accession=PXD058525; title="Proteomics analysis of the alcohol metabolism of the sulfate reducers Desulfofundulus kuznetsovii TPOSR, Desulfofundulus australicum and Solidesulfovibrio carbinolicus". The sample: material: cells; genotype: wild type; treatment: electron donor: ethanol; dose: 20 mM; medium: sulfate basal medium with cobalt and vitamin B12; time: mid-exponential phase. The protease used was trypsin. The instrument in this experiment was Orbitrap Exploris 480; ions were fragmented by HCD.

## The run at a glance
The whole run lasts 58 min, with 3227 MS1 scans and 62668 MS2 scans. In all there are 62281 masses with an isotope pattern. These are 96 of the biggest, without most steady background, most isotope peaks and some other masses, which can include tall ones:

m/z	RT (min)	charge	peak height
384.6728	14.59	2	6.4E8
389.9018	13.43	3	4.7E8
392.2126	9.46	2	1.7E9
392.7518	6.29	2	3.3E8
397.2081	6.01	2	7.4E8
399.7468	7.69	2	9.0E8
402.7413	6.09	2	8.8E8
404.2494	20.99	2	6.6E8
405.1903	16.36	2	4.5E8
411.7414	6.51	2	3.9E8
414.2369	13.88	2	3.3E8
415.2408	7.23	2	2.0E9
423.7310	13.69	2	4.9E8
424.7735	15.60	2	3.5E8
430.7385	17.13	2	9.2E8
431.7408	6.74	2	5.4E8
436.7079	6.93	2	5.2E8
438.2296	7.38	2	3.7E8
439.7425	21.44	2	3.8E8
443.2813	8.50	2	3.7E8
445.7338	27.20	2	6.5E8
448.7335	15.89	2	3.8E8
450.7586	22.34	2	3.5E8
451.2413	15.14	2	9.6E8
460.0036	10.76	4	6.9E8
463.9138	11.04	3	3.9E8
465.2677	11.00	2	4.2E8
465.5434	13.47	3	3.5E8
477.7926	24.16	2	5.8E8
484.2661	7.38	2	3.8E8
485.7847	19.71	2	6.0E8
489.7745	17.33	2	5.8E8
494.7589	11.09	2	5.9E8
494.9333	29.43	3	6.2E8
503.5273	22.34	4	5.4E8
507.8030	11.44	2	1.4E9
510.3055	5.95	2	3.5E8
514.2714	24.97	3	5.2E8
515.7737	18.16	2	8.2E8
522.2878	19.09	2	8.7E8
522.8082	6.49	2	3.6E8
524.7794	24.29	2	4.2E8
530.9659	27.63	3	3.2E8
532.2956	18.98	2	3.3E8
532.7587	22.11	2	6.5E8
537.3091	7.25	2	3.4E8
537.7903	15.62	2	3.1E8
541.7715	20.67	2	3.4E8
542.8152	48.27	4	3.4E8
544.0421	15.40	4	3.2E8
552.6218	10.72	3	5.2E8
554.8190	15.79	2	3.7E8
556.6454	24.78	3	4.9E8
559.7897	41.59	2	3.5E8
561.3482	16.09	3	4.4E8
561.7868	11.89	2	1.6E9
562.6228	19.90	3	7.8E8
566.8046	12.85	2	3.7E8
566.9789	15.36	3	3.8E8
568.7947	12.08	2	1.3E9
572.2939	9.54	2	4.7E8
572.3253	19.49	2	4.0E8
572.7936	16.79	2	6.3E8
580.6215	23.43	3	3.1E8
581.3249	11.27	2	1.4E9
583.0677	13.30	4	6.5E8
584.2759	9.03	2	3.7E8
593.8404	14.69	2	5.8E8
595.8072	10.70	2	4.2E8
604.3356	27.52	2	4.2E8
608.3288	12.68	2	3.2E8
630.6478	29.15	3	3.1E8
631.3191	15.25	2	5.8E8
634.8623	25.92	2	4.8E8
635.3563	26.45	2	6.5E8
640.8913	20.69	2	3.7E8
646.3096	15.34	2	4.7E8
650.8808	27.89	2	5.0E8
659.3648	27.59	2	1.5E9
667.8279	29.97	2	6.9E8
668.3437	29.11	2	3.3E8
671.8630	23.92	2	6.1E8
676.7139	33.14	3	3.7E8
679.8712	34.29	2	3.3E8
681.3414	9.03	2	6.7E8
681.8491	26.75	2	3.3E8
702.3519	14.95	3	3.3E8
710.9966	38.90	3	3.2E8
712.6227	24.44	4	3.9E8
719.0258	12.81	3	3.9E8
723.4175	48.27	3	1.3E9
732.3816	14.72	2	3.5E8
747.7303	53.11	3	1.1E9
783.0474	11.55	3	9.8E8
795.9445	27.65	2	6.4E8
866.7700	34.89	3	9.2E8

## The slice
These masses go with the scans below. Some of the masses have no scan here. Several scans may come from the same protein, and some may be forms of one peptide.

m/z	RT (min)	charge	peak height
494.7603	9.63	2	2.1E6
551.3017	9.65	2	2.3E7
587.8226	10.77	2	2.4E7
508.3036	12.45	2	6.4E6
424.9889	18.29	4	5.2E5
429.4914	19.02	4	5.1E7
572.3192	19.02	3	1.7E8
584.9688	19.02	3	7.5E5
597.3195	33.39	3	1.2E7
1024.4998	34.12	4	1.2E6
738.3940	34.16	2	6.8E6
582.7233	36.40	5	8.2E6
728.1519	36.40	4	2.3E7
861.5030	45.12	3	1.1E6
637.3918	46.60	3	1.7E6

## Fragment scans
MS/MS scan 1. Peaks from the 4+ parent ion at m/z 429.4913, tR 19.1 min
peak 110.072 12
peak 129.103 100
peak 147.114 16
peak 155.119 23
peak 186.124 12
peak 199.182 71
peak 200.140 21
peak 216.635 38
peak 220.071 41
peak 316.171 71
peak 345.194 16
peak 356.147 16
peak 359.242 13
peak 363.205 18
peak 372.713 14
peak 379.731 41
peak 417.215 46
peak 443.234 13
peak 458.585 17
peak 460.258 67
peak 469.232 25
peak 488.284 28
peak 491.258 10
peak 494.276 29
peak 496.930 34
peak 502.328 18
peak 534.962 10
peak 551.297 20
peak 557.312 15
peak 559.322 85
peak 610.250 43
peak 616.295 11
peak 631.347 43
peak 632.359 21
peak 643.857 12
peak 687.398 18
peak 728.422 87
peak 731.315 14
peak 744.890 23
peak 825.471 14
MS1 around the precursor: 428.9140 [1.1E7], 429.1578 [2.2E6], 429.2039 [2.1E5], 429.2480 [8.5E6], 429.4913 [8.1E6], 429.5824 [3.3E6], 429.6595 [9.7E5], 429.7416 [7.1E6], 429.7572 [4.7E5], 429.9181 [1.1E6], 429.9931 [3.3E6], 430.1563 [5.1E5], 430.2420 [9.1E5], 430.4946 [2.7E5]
Peaks accounted for: 359.242: y3 +LAR; 488.284: y4 +E; 559.322: y5 +A; 379.731: y7²⁺ +AK; 551.297: y10²⁺ +IDD; 643.857: y12²⁺ +GK; 458.585: y13³⁺ +S; 744.890: y14²⁺ +D; 496.930: y14³⁺; 199.182: a2
Candidate peptides:
1. LIDSGKIDDAKAELAR	99%
From: Heat resistance protein YfdX1 (C3Y92_06055, A0A4P6HIE6, Solidesulfovibrio carbinolicus)
Probably mixed in: AKYPPPEELIK/3 at m/z 428.91, with 147.114: y1; 200.140: b2; 363.205: b3; 460.258: b4; 502.328: y4; 557.312: b5; 728.422: y6; 825.471: y7

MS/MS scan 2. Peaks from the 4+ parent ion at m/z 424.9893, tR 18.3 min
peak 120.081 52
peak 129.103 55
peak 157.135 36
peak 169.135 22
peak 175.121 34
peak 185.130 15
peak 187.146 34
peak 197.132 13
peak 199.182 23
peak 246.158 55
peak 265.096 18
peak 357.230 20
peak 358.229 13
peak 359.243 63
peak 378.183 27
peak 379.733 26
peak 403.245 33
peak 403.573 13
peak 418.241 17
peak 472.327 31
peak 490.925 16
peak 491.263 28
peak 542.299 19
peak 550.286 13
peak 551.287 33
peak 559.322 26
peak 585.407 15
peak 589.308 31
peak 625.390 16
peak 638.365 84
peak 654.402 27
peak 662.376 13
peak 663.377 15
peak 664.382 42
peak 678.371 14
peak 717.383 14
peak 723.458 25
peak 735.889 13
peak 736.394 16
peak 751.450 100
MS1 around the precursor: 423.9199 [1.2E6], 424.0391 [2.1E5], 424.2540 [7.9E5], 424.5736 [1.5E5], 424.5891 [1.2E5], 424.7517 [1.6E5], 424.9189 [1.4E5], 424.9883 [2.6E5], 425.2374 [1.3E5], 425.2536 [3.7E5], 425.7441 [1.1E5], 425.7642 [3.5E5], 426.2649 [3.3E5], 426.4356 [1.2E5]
Peaks accounted for: 175.121: y1 +R; 246.158: y2 +A; 359.243: y3 +L; 559.322: y5 +AE; 379.733: y7²⁺ +AK; 542.299: y10²⁺ +ID[Dehydrated]D; 678.371: y13²⁺ +SGK; 735.889: y14²⁺ +D; 490.925: y14³⁺; 717.383: b14-H2O²⁺; 199.182: a2; 491.263: y14³⁺ M+1; 736.394: y14²⁺ M+1
Candidate peptides:
1. LIDSGKID[Dehydrated]DAKAELAR	40%
2. LIDSGKIDD[Dehydrated]AKAELAR	40%
3. LIDS[Dehydrated]GKIDDAKAELAR	10%
Positional isomers that this scan does not fully resolve.
From: Heat resistance protein YfdX1 (C3Y92_06055, A0A4P6HIE6, Solidesulfovibrio carbinolicus)

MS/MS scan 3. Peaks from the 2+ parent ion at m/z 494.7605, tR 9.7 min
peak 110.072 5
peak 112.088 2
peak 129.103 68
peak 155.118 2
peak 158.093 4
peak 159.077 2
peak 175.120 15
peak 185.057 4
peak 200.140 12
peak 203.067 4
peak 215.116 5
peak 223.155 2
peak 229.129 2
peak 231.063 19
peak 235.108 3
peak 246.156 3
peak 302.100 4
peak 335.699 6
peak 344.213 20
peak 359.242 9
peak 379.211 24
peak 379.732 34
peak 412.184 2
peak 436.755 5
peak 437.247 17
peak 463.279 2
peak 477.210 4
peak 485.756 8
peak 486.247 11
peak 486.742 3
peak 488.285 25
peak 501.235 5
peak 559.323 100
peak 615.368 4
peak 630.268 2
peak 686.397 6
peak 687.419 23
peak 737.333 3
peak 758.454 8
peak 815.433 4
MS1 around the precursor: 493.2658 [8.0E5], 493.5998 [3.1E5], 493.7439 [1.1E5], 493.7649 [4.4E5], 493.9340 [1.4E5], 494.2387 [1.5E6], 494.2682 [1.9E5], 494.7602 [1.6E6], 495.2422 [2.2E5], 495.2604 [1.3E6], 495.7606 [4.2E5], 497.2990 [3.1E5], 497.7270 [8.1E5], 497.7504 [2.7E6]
Against scan 1, the neutral mass is about 726.43 Da lighter. Shared peaks include scan 1's y3, y4, y5 and y7²⁺.
Peaks accounted for: 175.120: y1 +R; 246.156: y2 +A; 359.242: y3 +L; 488.285: y4 +E; 559.323: y5 +A; 687.419: y6 +K; 344.213: y6²⁺; 758.454: y7 +A; 379.732: y7²⁺; 437.247: y8²⁺ +D; 231.063: b2 +DD; 302.100: b3 +A; 501.235: b5 +KA; 158.093: y1-NH3; 229.129: y2-NH3; 335.699: y6-NH3²⁺; 412.184: b4-H2O; 203.067: a2; 485.756: parent-H2O²⁺; 486.247: parent-NH3²⁺; 200.140: int. AK; 112.088: immonium R-NH3
Candidate peptides:
1. DDAKAELAR	99%
From: Heat resistance protein YfdX1 (C3Y92_06055, A0A4P6HIE6, Solidesulfovibrio carbinolicus)

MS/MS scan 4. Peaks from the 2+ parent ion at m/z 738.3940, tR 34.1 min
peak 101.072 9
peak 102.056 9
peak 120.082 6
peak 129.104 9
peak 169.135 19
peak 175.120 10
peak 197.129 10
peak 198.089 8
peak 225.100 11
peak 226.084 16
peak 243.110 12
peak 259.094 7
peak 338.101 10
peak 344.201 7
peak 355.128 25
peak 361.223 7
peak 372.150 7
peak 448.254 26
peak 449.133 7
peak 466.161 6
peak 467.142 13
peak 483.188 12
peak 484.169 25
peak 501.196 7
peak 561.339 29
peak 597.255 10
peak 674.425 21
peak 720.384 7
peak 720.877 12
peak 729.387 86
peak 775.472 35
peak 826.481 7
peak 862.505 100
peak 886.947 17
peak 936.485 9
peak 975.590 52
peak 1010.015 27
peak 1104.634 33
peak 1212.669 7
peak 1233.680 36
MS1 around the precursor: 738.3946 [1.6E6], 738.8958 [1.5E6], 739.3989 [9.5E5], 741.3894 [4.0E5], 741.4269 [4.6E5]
Peaks accounted for: 175.120: y1 +R; 361.223: y3 +SV; 448.254: y4 +S; 561.339: y5 +L; 674.425: y6 +L; 775.472: y7 +T; 862.505: y8 +S; 975.590: y9 +L; 1104.634: y10 +E; 1233.680: y11 +E; 243.110: b2 +QN; 372.150: b3 +E; 501.196: b4 +E; 225.100: b2-H2O; 226.084: b2-NH3; 355.128: b3-NH3; 483.188: b4-H2O; 484.169: b4-NH3; 597.255: b5-NH3; 101.072: a1; 729.387: parent-H2O²⁺; 259.094: int. EE; 102.056: immonium E
Candidate peptides:
1. QNEELSTLLSSVR	99%
From: Heat resistance protein YfdX1 (C3Y92_06055, A0A4P6HIE6, Solidesulfovibrio carbinolicus)

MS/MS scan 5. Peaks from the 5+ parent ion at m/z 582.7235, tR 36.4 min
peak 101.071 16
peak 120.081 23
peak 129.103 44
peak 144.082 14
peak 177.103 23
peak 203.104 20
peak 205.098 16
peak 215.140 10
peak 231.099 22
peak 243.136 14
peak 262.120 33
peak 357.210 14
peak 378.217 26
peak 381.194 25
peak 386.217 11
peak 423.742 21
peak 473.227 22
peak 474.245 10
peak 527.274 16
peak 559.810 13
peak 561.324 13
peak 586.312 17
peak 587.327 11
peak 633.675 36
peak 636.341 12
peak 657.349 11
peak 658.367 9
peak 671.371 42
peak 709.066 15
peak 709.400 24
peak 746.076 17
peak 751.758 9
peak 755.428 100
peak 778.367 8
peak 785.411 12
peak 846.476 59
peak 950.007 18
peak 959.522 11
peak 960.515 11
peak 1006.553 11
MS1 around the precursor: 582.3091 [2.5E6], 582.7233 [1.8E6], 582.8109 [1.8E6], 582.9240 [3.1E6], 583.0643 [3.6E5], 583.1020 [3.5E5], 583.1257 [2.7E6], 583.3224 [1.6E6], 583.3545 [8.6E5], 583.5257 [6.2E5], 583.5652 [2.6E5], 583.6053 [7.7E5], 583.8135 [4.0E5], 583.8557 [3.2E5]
Peaks accounted for: 636.341: y5; 846.476: y7 +PI; 423.742: y7²⁺; 561.324: y9²⁺ +FK; 950.007: y16²⁺; 633.675: y16³⁺; 1006.553: y17²⁺ +L; 671.371: y17³⁺; 709.066: y18³⁺ +I; 751.758: y19³⁺ +Q; 231.099: b2 +TE; 473.227: b4 +IE; 586.312: b5 +L; 657.349: b6 +A; 785.411: b7 +Q; 129.103: y1-H2O; 203.104: a2; 215.140: int. EI-CO; 243.136: int. EI; 101.071: immonium Q; 120.081: immonium F; 709.400: y18³⁺ M+1
Candidate peptides:
1. TEIELAQILGYGKKEDFKPIFDQVK	90%
From: Heat resistance protein YfdX1 (C3Y92_06055, A0A4P6HIE6, Solidesulfovibrio carbinolicus)

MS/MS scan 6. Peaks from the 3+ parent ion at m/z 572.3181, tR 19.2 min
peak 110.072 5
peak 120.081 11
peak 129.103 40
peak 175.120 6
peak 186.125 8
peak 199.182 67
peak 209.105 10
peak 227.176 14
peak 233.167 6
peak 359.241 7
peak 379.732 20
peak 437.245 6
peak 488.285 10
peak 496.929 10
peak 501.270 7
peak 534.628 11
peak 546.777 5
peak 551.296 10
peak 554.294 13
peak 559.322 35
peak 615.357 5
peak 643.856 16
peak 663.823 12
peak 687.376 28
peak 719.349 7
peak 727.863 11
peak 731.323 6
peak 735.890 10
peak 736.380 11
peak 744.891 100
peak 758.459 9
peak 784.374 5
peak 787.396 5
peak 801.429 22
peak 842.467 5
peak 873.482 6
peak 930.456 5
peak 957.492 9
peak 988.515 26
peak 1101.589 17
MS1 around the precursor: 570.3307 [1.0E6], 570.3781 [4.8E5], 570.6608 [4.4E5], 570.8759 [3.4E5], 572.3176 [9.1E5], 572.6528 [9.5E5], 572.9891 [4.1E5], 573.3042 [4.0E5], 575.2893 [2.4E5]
The same neutral mass as scan 1, in a different charge state and at about the same time. Shared peaks include scan 1's y3, y4, y5, y7²⁺, y10²⁺, y12²⁺, y14²⁺ and y14³⁺.
Peaks accounted for: 175.120: y1 +R; 359.241: y3 +LA; 488.285: y4 +E; 559.322: y5 +A; 758.459: y7 +AK; 379.732: y7²⁺; 873.482: y8 +D; 437.245: y8²⁺; 988.515: y9 +D; 1101.589: y10 +I; 551.296: y10²⁺; 615.357: y11²⁺ +K; 643.856: y12²⁺ +G; 687.376: y13²⁺ +S; 744.891: y14²⁺ +D; 496.929: y14³⁺; 801.429: y15²⁺ +I; 227.176: b2 +LI; 842.467: b8; 957.492: b9 +D; 735.890: y14-H2O²⁺; 736.380: y14-NH3²⁺; 199.182: a2; 186.125: int. GK
Candidate peptides:
1. LIDSGKIDDAKAELAR	99%
From: Heat resistance protein YfdX1 (C3Y92_06055, A0A4P6HIE6, Solidesulfovibrio carbinolicus)

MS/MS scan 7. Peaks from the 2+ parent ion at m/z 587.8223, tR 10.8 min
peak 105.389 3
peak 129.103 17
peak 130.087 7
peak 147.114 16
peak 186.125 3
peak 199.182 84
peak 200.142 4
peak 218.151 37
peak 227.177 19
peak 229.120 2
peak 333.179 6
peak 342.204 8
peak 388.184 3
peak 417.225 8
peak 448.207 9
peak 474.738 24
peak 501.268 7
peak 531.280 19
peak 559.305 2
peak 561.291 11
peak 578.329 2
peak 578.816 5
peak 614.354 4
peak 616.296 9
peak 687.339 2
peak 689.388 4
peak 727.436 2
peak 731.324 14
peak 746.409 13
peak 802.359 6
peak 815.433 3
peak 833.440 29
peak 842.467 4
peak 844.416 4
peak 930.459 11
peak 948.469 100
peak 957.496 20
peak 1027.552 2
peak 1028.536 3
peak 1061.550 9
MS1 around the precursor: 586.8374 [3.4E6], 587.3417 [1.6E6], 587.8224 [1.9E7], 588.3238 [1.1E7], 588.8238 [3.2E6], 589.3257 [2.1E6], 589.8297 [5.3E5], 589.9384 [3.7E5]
Relative to scan 6, this peptide measures about 540.30 Da lighter. The peaks in common include that scan's b2, b8 and b9. Shifted by that mass, divided by the ion's charge: scan 6's y7 to 218.151 (y2 here), y8 to 333.179 (y3 here), y9 to 448.207 (y4 here), y10 to 561.291 (y5 here), y13²⁺ to 417.225 (y8²⁺ here).
Peaks accounted for: 147.114: y1 +K; 218.151: y2 +A; 333.179: y3 +D; 448.207: y4 +D; 561.291: y5 +I; 689.388: y6 +K; 746.409: y7 +G; 833.440: y8 +S; 417.225: y8²⁺; 948.469: y9 +D; 474.738: y9²⁺; 1061.550: y10 +I; 531.280: y10²⁺; 227.177: b2 +LI; 342.204: b3 +D; 614.354: b6 +SGK; 727.436: b7 +I; 842.467: b8 +D; 957.496: b9 +D; 1028.536: b10 +A; 129.103: y1-H2O; 130.087: y1-NH3; 200.142: y2-H2O; 815.433: y8-H2O; 930.459: y9-H2O; 199.182: a2; 578.816: parent-H2O²⁺; 186.125: int. GK; 229.120: int. ID; 388.184: int. DSGK
Candidate peptides:
1. LIDSGKIDDAK	99%
From: Heat resistance protein YfdX1 (C3Y92_06055, A0A4P6HIE6, Solidesulfovibrio carbinolicus)

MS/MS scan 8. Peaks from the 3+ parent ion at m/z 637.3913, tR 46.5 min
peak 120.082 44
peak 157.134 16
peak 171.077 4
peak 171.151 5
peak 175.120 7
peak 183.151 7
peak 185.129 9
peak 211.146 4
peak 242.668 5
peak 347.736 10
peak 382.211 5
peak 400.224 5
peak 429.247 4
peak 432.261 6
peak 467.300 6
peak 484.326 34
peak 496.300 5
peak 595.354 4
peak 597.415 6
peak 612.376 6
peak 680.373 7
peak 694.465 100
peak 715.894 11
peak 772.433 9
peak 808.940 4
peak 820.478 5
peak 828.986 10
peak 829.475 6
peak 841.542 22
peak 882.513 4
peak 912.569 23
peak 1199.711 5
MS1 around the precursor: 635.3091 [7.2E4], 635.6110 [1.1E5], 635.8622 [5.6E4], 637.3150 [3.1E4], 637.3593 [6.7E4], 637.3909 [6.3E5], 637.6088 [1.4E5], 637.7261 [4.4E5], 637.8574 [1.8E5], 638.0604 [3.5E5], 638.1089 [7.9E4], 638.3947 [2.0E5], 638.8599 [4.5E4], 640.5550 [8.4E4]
Peaks accounted for: 175.120: y1 +R; 484.326: y4 +PVL; 242.668: y4²⁺; 597.415: y5 +L; 694.465: y6 +P; 347.736: y6²⁺; 841.542: y7 +F; 912.569: y8 +A; 1199.711: y11 +TSV; 185.129: b2 +AL; 400.224: b4 +NT; 612.376: b6 +LV; 467.300: y4-NH3; 382.211: b4-H2O; 595.354: b6-NH3; 882.513: b9-NH3; 157.134: a2; 183.151: int. PL-CO; 211.146: int. PL; 120.082: immonium F
Candidate peptides:
1. ALNTLVVTSVAFPLPVLR	99%
From: Heat resistance protein YfdX1 (C3Y92_06055, A0A4P6HIE6, Solidesulfovibrio carbinolicus)

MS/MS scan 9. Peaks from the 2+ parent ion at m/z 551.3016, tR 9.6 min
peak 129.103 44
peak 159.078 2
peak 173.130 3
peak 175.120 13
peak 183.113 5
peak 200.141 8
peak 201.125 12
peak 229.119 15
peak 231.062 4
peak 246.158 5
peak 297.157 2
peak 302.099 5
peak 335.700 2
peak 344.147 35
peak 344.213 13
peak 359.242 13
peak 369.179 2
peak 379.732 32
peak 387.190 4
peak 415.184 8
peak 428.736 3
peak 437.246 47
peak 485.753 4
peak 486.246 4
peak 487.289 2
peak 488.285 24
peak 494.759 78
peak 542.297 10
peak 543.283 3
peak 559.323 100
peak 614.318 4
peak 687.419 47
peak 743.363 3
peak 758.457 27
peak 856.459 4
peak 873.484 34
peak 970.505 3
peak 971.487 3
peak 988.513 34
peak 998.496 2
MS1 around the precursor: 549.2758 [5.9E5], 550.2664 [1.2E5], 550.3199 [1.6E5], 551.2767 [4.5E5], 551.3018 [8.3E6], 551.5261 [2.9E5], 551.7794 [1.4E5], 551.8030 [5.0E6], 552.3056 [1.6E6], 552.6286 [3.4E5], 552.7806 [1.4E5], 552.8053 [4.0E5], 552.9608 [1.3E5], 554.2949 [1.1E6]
Relative to scan 3, the neutral mass is about 113.08 Da heavier. The two peak together, so the shorter may have broken off the longer in the ion source. Recurring here: scan 3's y3, y4, y5, y6, y6²⁺, y7, y7²⁺ and y8²⁺. Moved by the same mass: that scan's b2 to 344.147 (b3 here), b3 to 415.184 (b4 here), b5 to 614.318 (b6 here).
Peaks accounted for: 175.120: y1 +R; 246.158: y2 +A; 359.242: y3 +L; 488.285: y4 +E; 559.323: y5 +A; 687.419: y6 +K; 344.213: y6²⁺; 758.457: y7 +A; 379.732: y7²⁺; 873.484: y8 +D; 437.246: y8²⁺; 988.513: y9 +D; 494.759: y9²⁺; 229.119: b2 +ID; 344.147: b3 +D; 415.184: b4 +A; 543.283: b5 +K; 614.318: b6 +A; 743.363: b7 +E; 335.700: y6-NH3²⁺; 856.459: y8-NH3; 428.736: y8-NH3²⁺; 970.505: y9-H2O; 971.487: y9-NH3; 485.753: y9-H2O²⁺; 486.246: y9-NH3²⁺; 201.125: a2; 387.190: a4; 542.297: parent-H2O²⁺; 200.141: int. AK; 231.062: int. DD; 302.099: int. DDA
Candidate peptides:
1. IDDAKAELAR	99%
From: Heat resistance protein YfdX1 (C3Y92_06055, A0A4P6HIE6, Solidesulfovibrio carbinolicus)

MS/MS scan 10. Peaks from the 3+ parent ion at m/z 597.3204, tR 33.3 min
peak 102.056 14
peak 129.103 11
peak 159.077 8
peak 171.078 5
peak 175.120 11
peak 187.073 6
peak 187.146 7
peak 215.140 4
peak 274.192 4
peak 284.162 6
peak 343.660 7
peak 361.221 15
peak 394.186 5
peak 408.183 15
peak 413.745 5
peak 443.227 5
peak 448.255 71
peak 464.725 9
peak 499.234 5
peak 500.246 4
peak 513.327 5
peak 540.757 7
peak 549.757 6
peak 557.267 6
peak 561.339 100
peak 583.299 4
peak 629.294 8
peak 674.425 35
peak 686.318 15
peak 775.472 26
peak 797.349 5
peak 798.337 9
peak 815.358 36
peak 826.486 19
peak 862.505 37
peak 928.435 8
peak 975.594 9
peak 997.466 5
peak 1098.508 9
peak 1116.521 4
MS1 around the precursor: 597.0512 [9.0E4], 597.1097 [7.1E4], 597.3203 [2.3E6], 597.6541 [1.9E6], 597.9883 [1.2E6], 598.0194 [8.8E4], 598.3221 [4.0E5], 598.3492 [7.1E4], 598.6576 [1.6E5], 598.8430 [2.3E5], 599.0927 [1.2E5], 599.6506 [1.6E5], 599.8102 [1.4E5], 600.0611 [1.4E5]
Against scan 4, this peptide measures about 314.17 Da heavier. Shared peaks include scan 4's y1, y3, y4, y5, y6, y7, y8 and y9. Shifted by that mass: scan 4's b2 to 557.267 (b5 here), b3 to 686.318 (b6 here), b4 to 815.358 (b7 here).
Peaks accounted for: 175.120: y1 +R; 274.192: y2 +V; 361.221: y3 +S; 448.255: y4 +S; 561.339: y5 +L; 674.425: y6 +L; 775.472: y7 +T; 862.505: y8 +S; 975.594: y9 +L; 187.073: b2 +DA; 443.227: b4 +KQ; 557.267: b5 +N; 686.318: b6 +E; 343.660: b6²⁺; 815.358: b7 +E; 408.183: b7²⁺; 928.435: b8 +L; 464.725: b8²⁺; 1116.521: b10 +ST; 797.349: b7-H2O; 798.337: b7-NH3; 997.466: b9-H2O; 499.234: b9-H2O²⁺; 1098.508: b10-H2O; 549.757: b10-H2O²⁺; 159.077: a2; 187.146: int. TL-CO; 215.140: int. TL; 500.246: int. KQNE; 102.056: immonium E
Candidate peptides:
1. DAKQNEELSTLLSSVR	99%
From: Heat resistance protein YfdX1 (C3Y92_06055, A0A4P6HIE6, Solidesulfovibrio carbinolicus)

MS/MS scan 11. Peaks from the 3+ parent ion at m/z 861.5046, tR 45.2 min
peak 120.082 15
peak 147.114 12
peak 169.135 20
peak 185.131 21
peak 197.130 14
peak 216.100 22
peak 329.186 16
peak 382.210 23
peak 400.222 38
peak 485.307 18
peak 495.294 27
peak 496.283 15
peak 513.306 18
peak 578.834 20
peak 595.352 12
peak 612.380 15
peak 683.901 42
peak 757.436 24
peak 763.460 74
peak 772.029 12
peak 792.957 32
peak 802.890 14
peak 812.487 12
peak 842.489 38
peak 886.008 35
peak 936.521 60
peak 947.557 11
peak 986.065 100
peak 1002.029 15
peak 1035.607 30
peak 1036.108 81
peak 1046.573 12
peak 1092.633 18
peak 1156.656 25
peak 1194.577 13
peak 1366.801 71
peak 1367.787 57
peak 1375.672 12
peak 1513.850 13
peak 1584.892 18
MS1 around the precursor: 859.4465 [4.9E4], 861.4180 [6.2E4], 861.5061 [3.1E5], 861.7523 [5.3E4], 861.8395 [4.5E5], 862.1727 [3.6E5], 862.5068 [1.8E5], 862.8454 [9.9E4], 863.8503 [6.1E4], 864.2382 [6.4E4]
Compared with scan 8, this peptide measures about 672.34 Da heavier. Recurring here: that scan's b2, b4 and b6. Moved by the same mass, divided by the ion's charge: scan 8's y4 to 1156.656 (y11 here), y4²⁺ to 578.834 (y11²⁺ here), y6 to 1366.801 (y13 here), y6²⁺ to 683.901 (y13²⁺ here), y7 to 1513.850 (y14 here).
Peaks accounted for: 147.114: y1 +K; 1156.656: y11; 578.834: y11²⁺; 1366.801: y13 +PL; 683.901: y13²⁺; 1513.850: y14 +F; 757.436: y14²⁺; 1584.892: y15 +A; 792.957: y15²⁺; 842.489: y16²⁺ +V; 886.008: y17²⁺ +S; 936.521: y18²⁺ +T; 986.065: y19²⁺ +V; 1035.607: y20²⁺ +V; 185.131: b2 +AL; 400.222: b4 +NT; 513.306: b5 +L; 612.380: b6 +V; 812.487: b8 +VT; 382.210: b4-H2O; 495.294: b5-H2O; 496.283: b5-NH3; 595.352: b6-NH3; 485.307: a5; 169.135: int. PV-CO; 197.130: int. PV; 216.100: int. NT; 329.186: int. LNT; 120.082: immonium F
Candidate peptides:
1. ALNTLVVTSVAFPLPVLRAEAAMAK	99%
From: Heat resistance protein YfdX1 (C3Y92_06055, A0A4P6HIE6, Solidesulfovibrio carbinolicus)

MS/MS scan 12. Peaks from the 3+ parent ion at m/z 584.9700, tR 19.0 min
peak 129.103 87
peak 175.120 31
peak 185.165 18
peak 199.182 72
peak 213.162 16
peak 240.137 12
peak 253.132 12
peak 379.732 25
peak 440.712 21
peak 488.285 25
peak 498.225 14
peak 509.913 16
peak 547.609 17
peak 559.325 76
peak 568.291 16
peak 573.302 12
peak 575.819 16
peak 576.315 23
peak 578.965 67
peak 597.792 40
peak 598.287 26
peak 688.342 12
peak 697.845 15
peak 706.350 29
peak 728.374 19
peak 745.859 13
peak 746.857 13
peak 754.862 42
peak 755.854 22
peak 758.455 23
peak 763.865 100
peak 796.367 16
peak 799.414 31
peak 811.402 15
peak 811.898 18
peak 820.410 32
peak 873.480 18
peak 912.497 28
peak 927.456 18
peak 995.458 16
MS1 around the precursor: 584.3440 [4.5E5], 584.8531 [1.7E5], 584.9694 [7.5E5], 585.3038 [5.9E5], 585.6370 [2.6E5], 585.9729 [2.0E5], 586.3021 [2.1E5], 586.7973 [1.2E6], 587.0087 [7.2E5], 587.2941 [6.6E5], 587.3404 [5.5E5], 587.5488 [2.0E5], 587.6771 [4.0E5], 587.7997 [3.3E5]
Against scan 1, the neutral mass is about 37.95 Da heavier. Recurring here: that scan's y4, y5 and y7²⁺. Moved by the same mass, divided by the ion's charge: that scan's y14²⁺ to 763.865.
Peaks accounted for: 175.120: y1 +R; 488.285: y4 +ELA; 559.325: y5 +A; 758.455: y7 +AK; 379.732: y7²⁺; 873.480: y8 +D; 706.350: y13²⁺; 763.865: y14²⁺ +D; 820.410: y15²⁺ +I; 440.712: b8²⁺; 995.458: b9 +D; 498.225: b9²⁺; 597.792: b11²⁺ +AK; 697.845: b13²⁺ +AE; 754.862: y14-H2O²⁺; 811.402: y15-H2O²⁺; 811.898: y15-NH3²⁺; 745.859: b14-NH3²⁺; 199.182: a2; 578.965: parent-H2O³⁺
Candidate peptides:
1. LIDSGKIDDAKAELAR and a potassium ion in place of a proton (+37.956 Da), position not fixed by the fragments	90%
From: Heat resistance protein YfdX1 (C3Y92_06055, A0A4P6HIE6, Solidesulfovibrio carbinolicus)

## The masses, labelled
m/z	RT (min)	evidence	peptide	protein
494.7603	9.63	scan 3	DDAKAELAR	Heat resistance protein YfdX1 (A0A4P6HIE6)
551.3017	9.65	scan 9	IDDAKAELAR	Heat resistance protein YfdX1 (A0A4P6HIE6)
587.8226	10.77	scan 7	LIDSGKIDDAK	Heat resistance protein YfdX1 (A0A4P6HIE6)
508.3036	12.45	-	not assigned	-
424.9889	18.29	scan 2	LIDSGKID[Dehydrated]DAKAELAR (site uncertain)	Heat resistance protein YfdX1 (A0A4P6HIE6)
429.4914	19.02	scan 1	LIDSGKIDDAKAELAR	Heat resistance protein YfdX1 (A0A4P6HIE6)
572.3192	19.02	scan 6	LIDSGKIDDAKAELAR	Heat resistance protein YfdX1 (A0A4P6HIE6)
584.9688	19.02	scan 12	LIDSGKIDDAKAELAR with a potassium ion in place of a proton (+37.956 Da) (unlocalised)	Heat resistance protein YfdX1 (A0A4P6HIE6)
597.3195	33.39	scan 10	DAKQNEELSTLLSSVR	Heat resistance protein YfdX1 (A0A4P6HIE6)
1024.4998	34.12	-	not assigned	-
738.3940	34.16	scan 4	QNEELSTLLSSVR	Heat resistance protein YfdX1 (A0A4P6HIE6)
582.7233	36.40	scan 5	TEIELAQILGYGKKEDFKPIFDQVK	Heat resistance protein YfdX1 (A0A4P6HIE6)
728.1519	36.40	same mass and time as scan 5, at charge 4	TEIELAQILGYGKKEDFKPIFDQVK	Heat resistance protein YfdX1 (A0A4P6HIE6)
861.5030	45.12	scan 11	ALNTLVVTSVAFPLPVLRAEAAMAK	Heat resistance protein YfdX1 (A0A4P6HIE6)
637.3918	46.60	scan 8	ALNTLVVTSVAFPLPVLR	Heat resistance protein YfdX1 (A0A4P6HIE6)

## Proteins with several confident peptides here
- Scans 1, 2, 3, 4, 5, 6, 7, 8, 9, 10, 11 and 12: 9 peptides of Heat resistance protein YfdX1 (C3Y92_06055, A0A4P6HIE6, Solidesulfovibrio carbinolicus). These scans cover residues 186-226 and 237-277 of its 304 residues.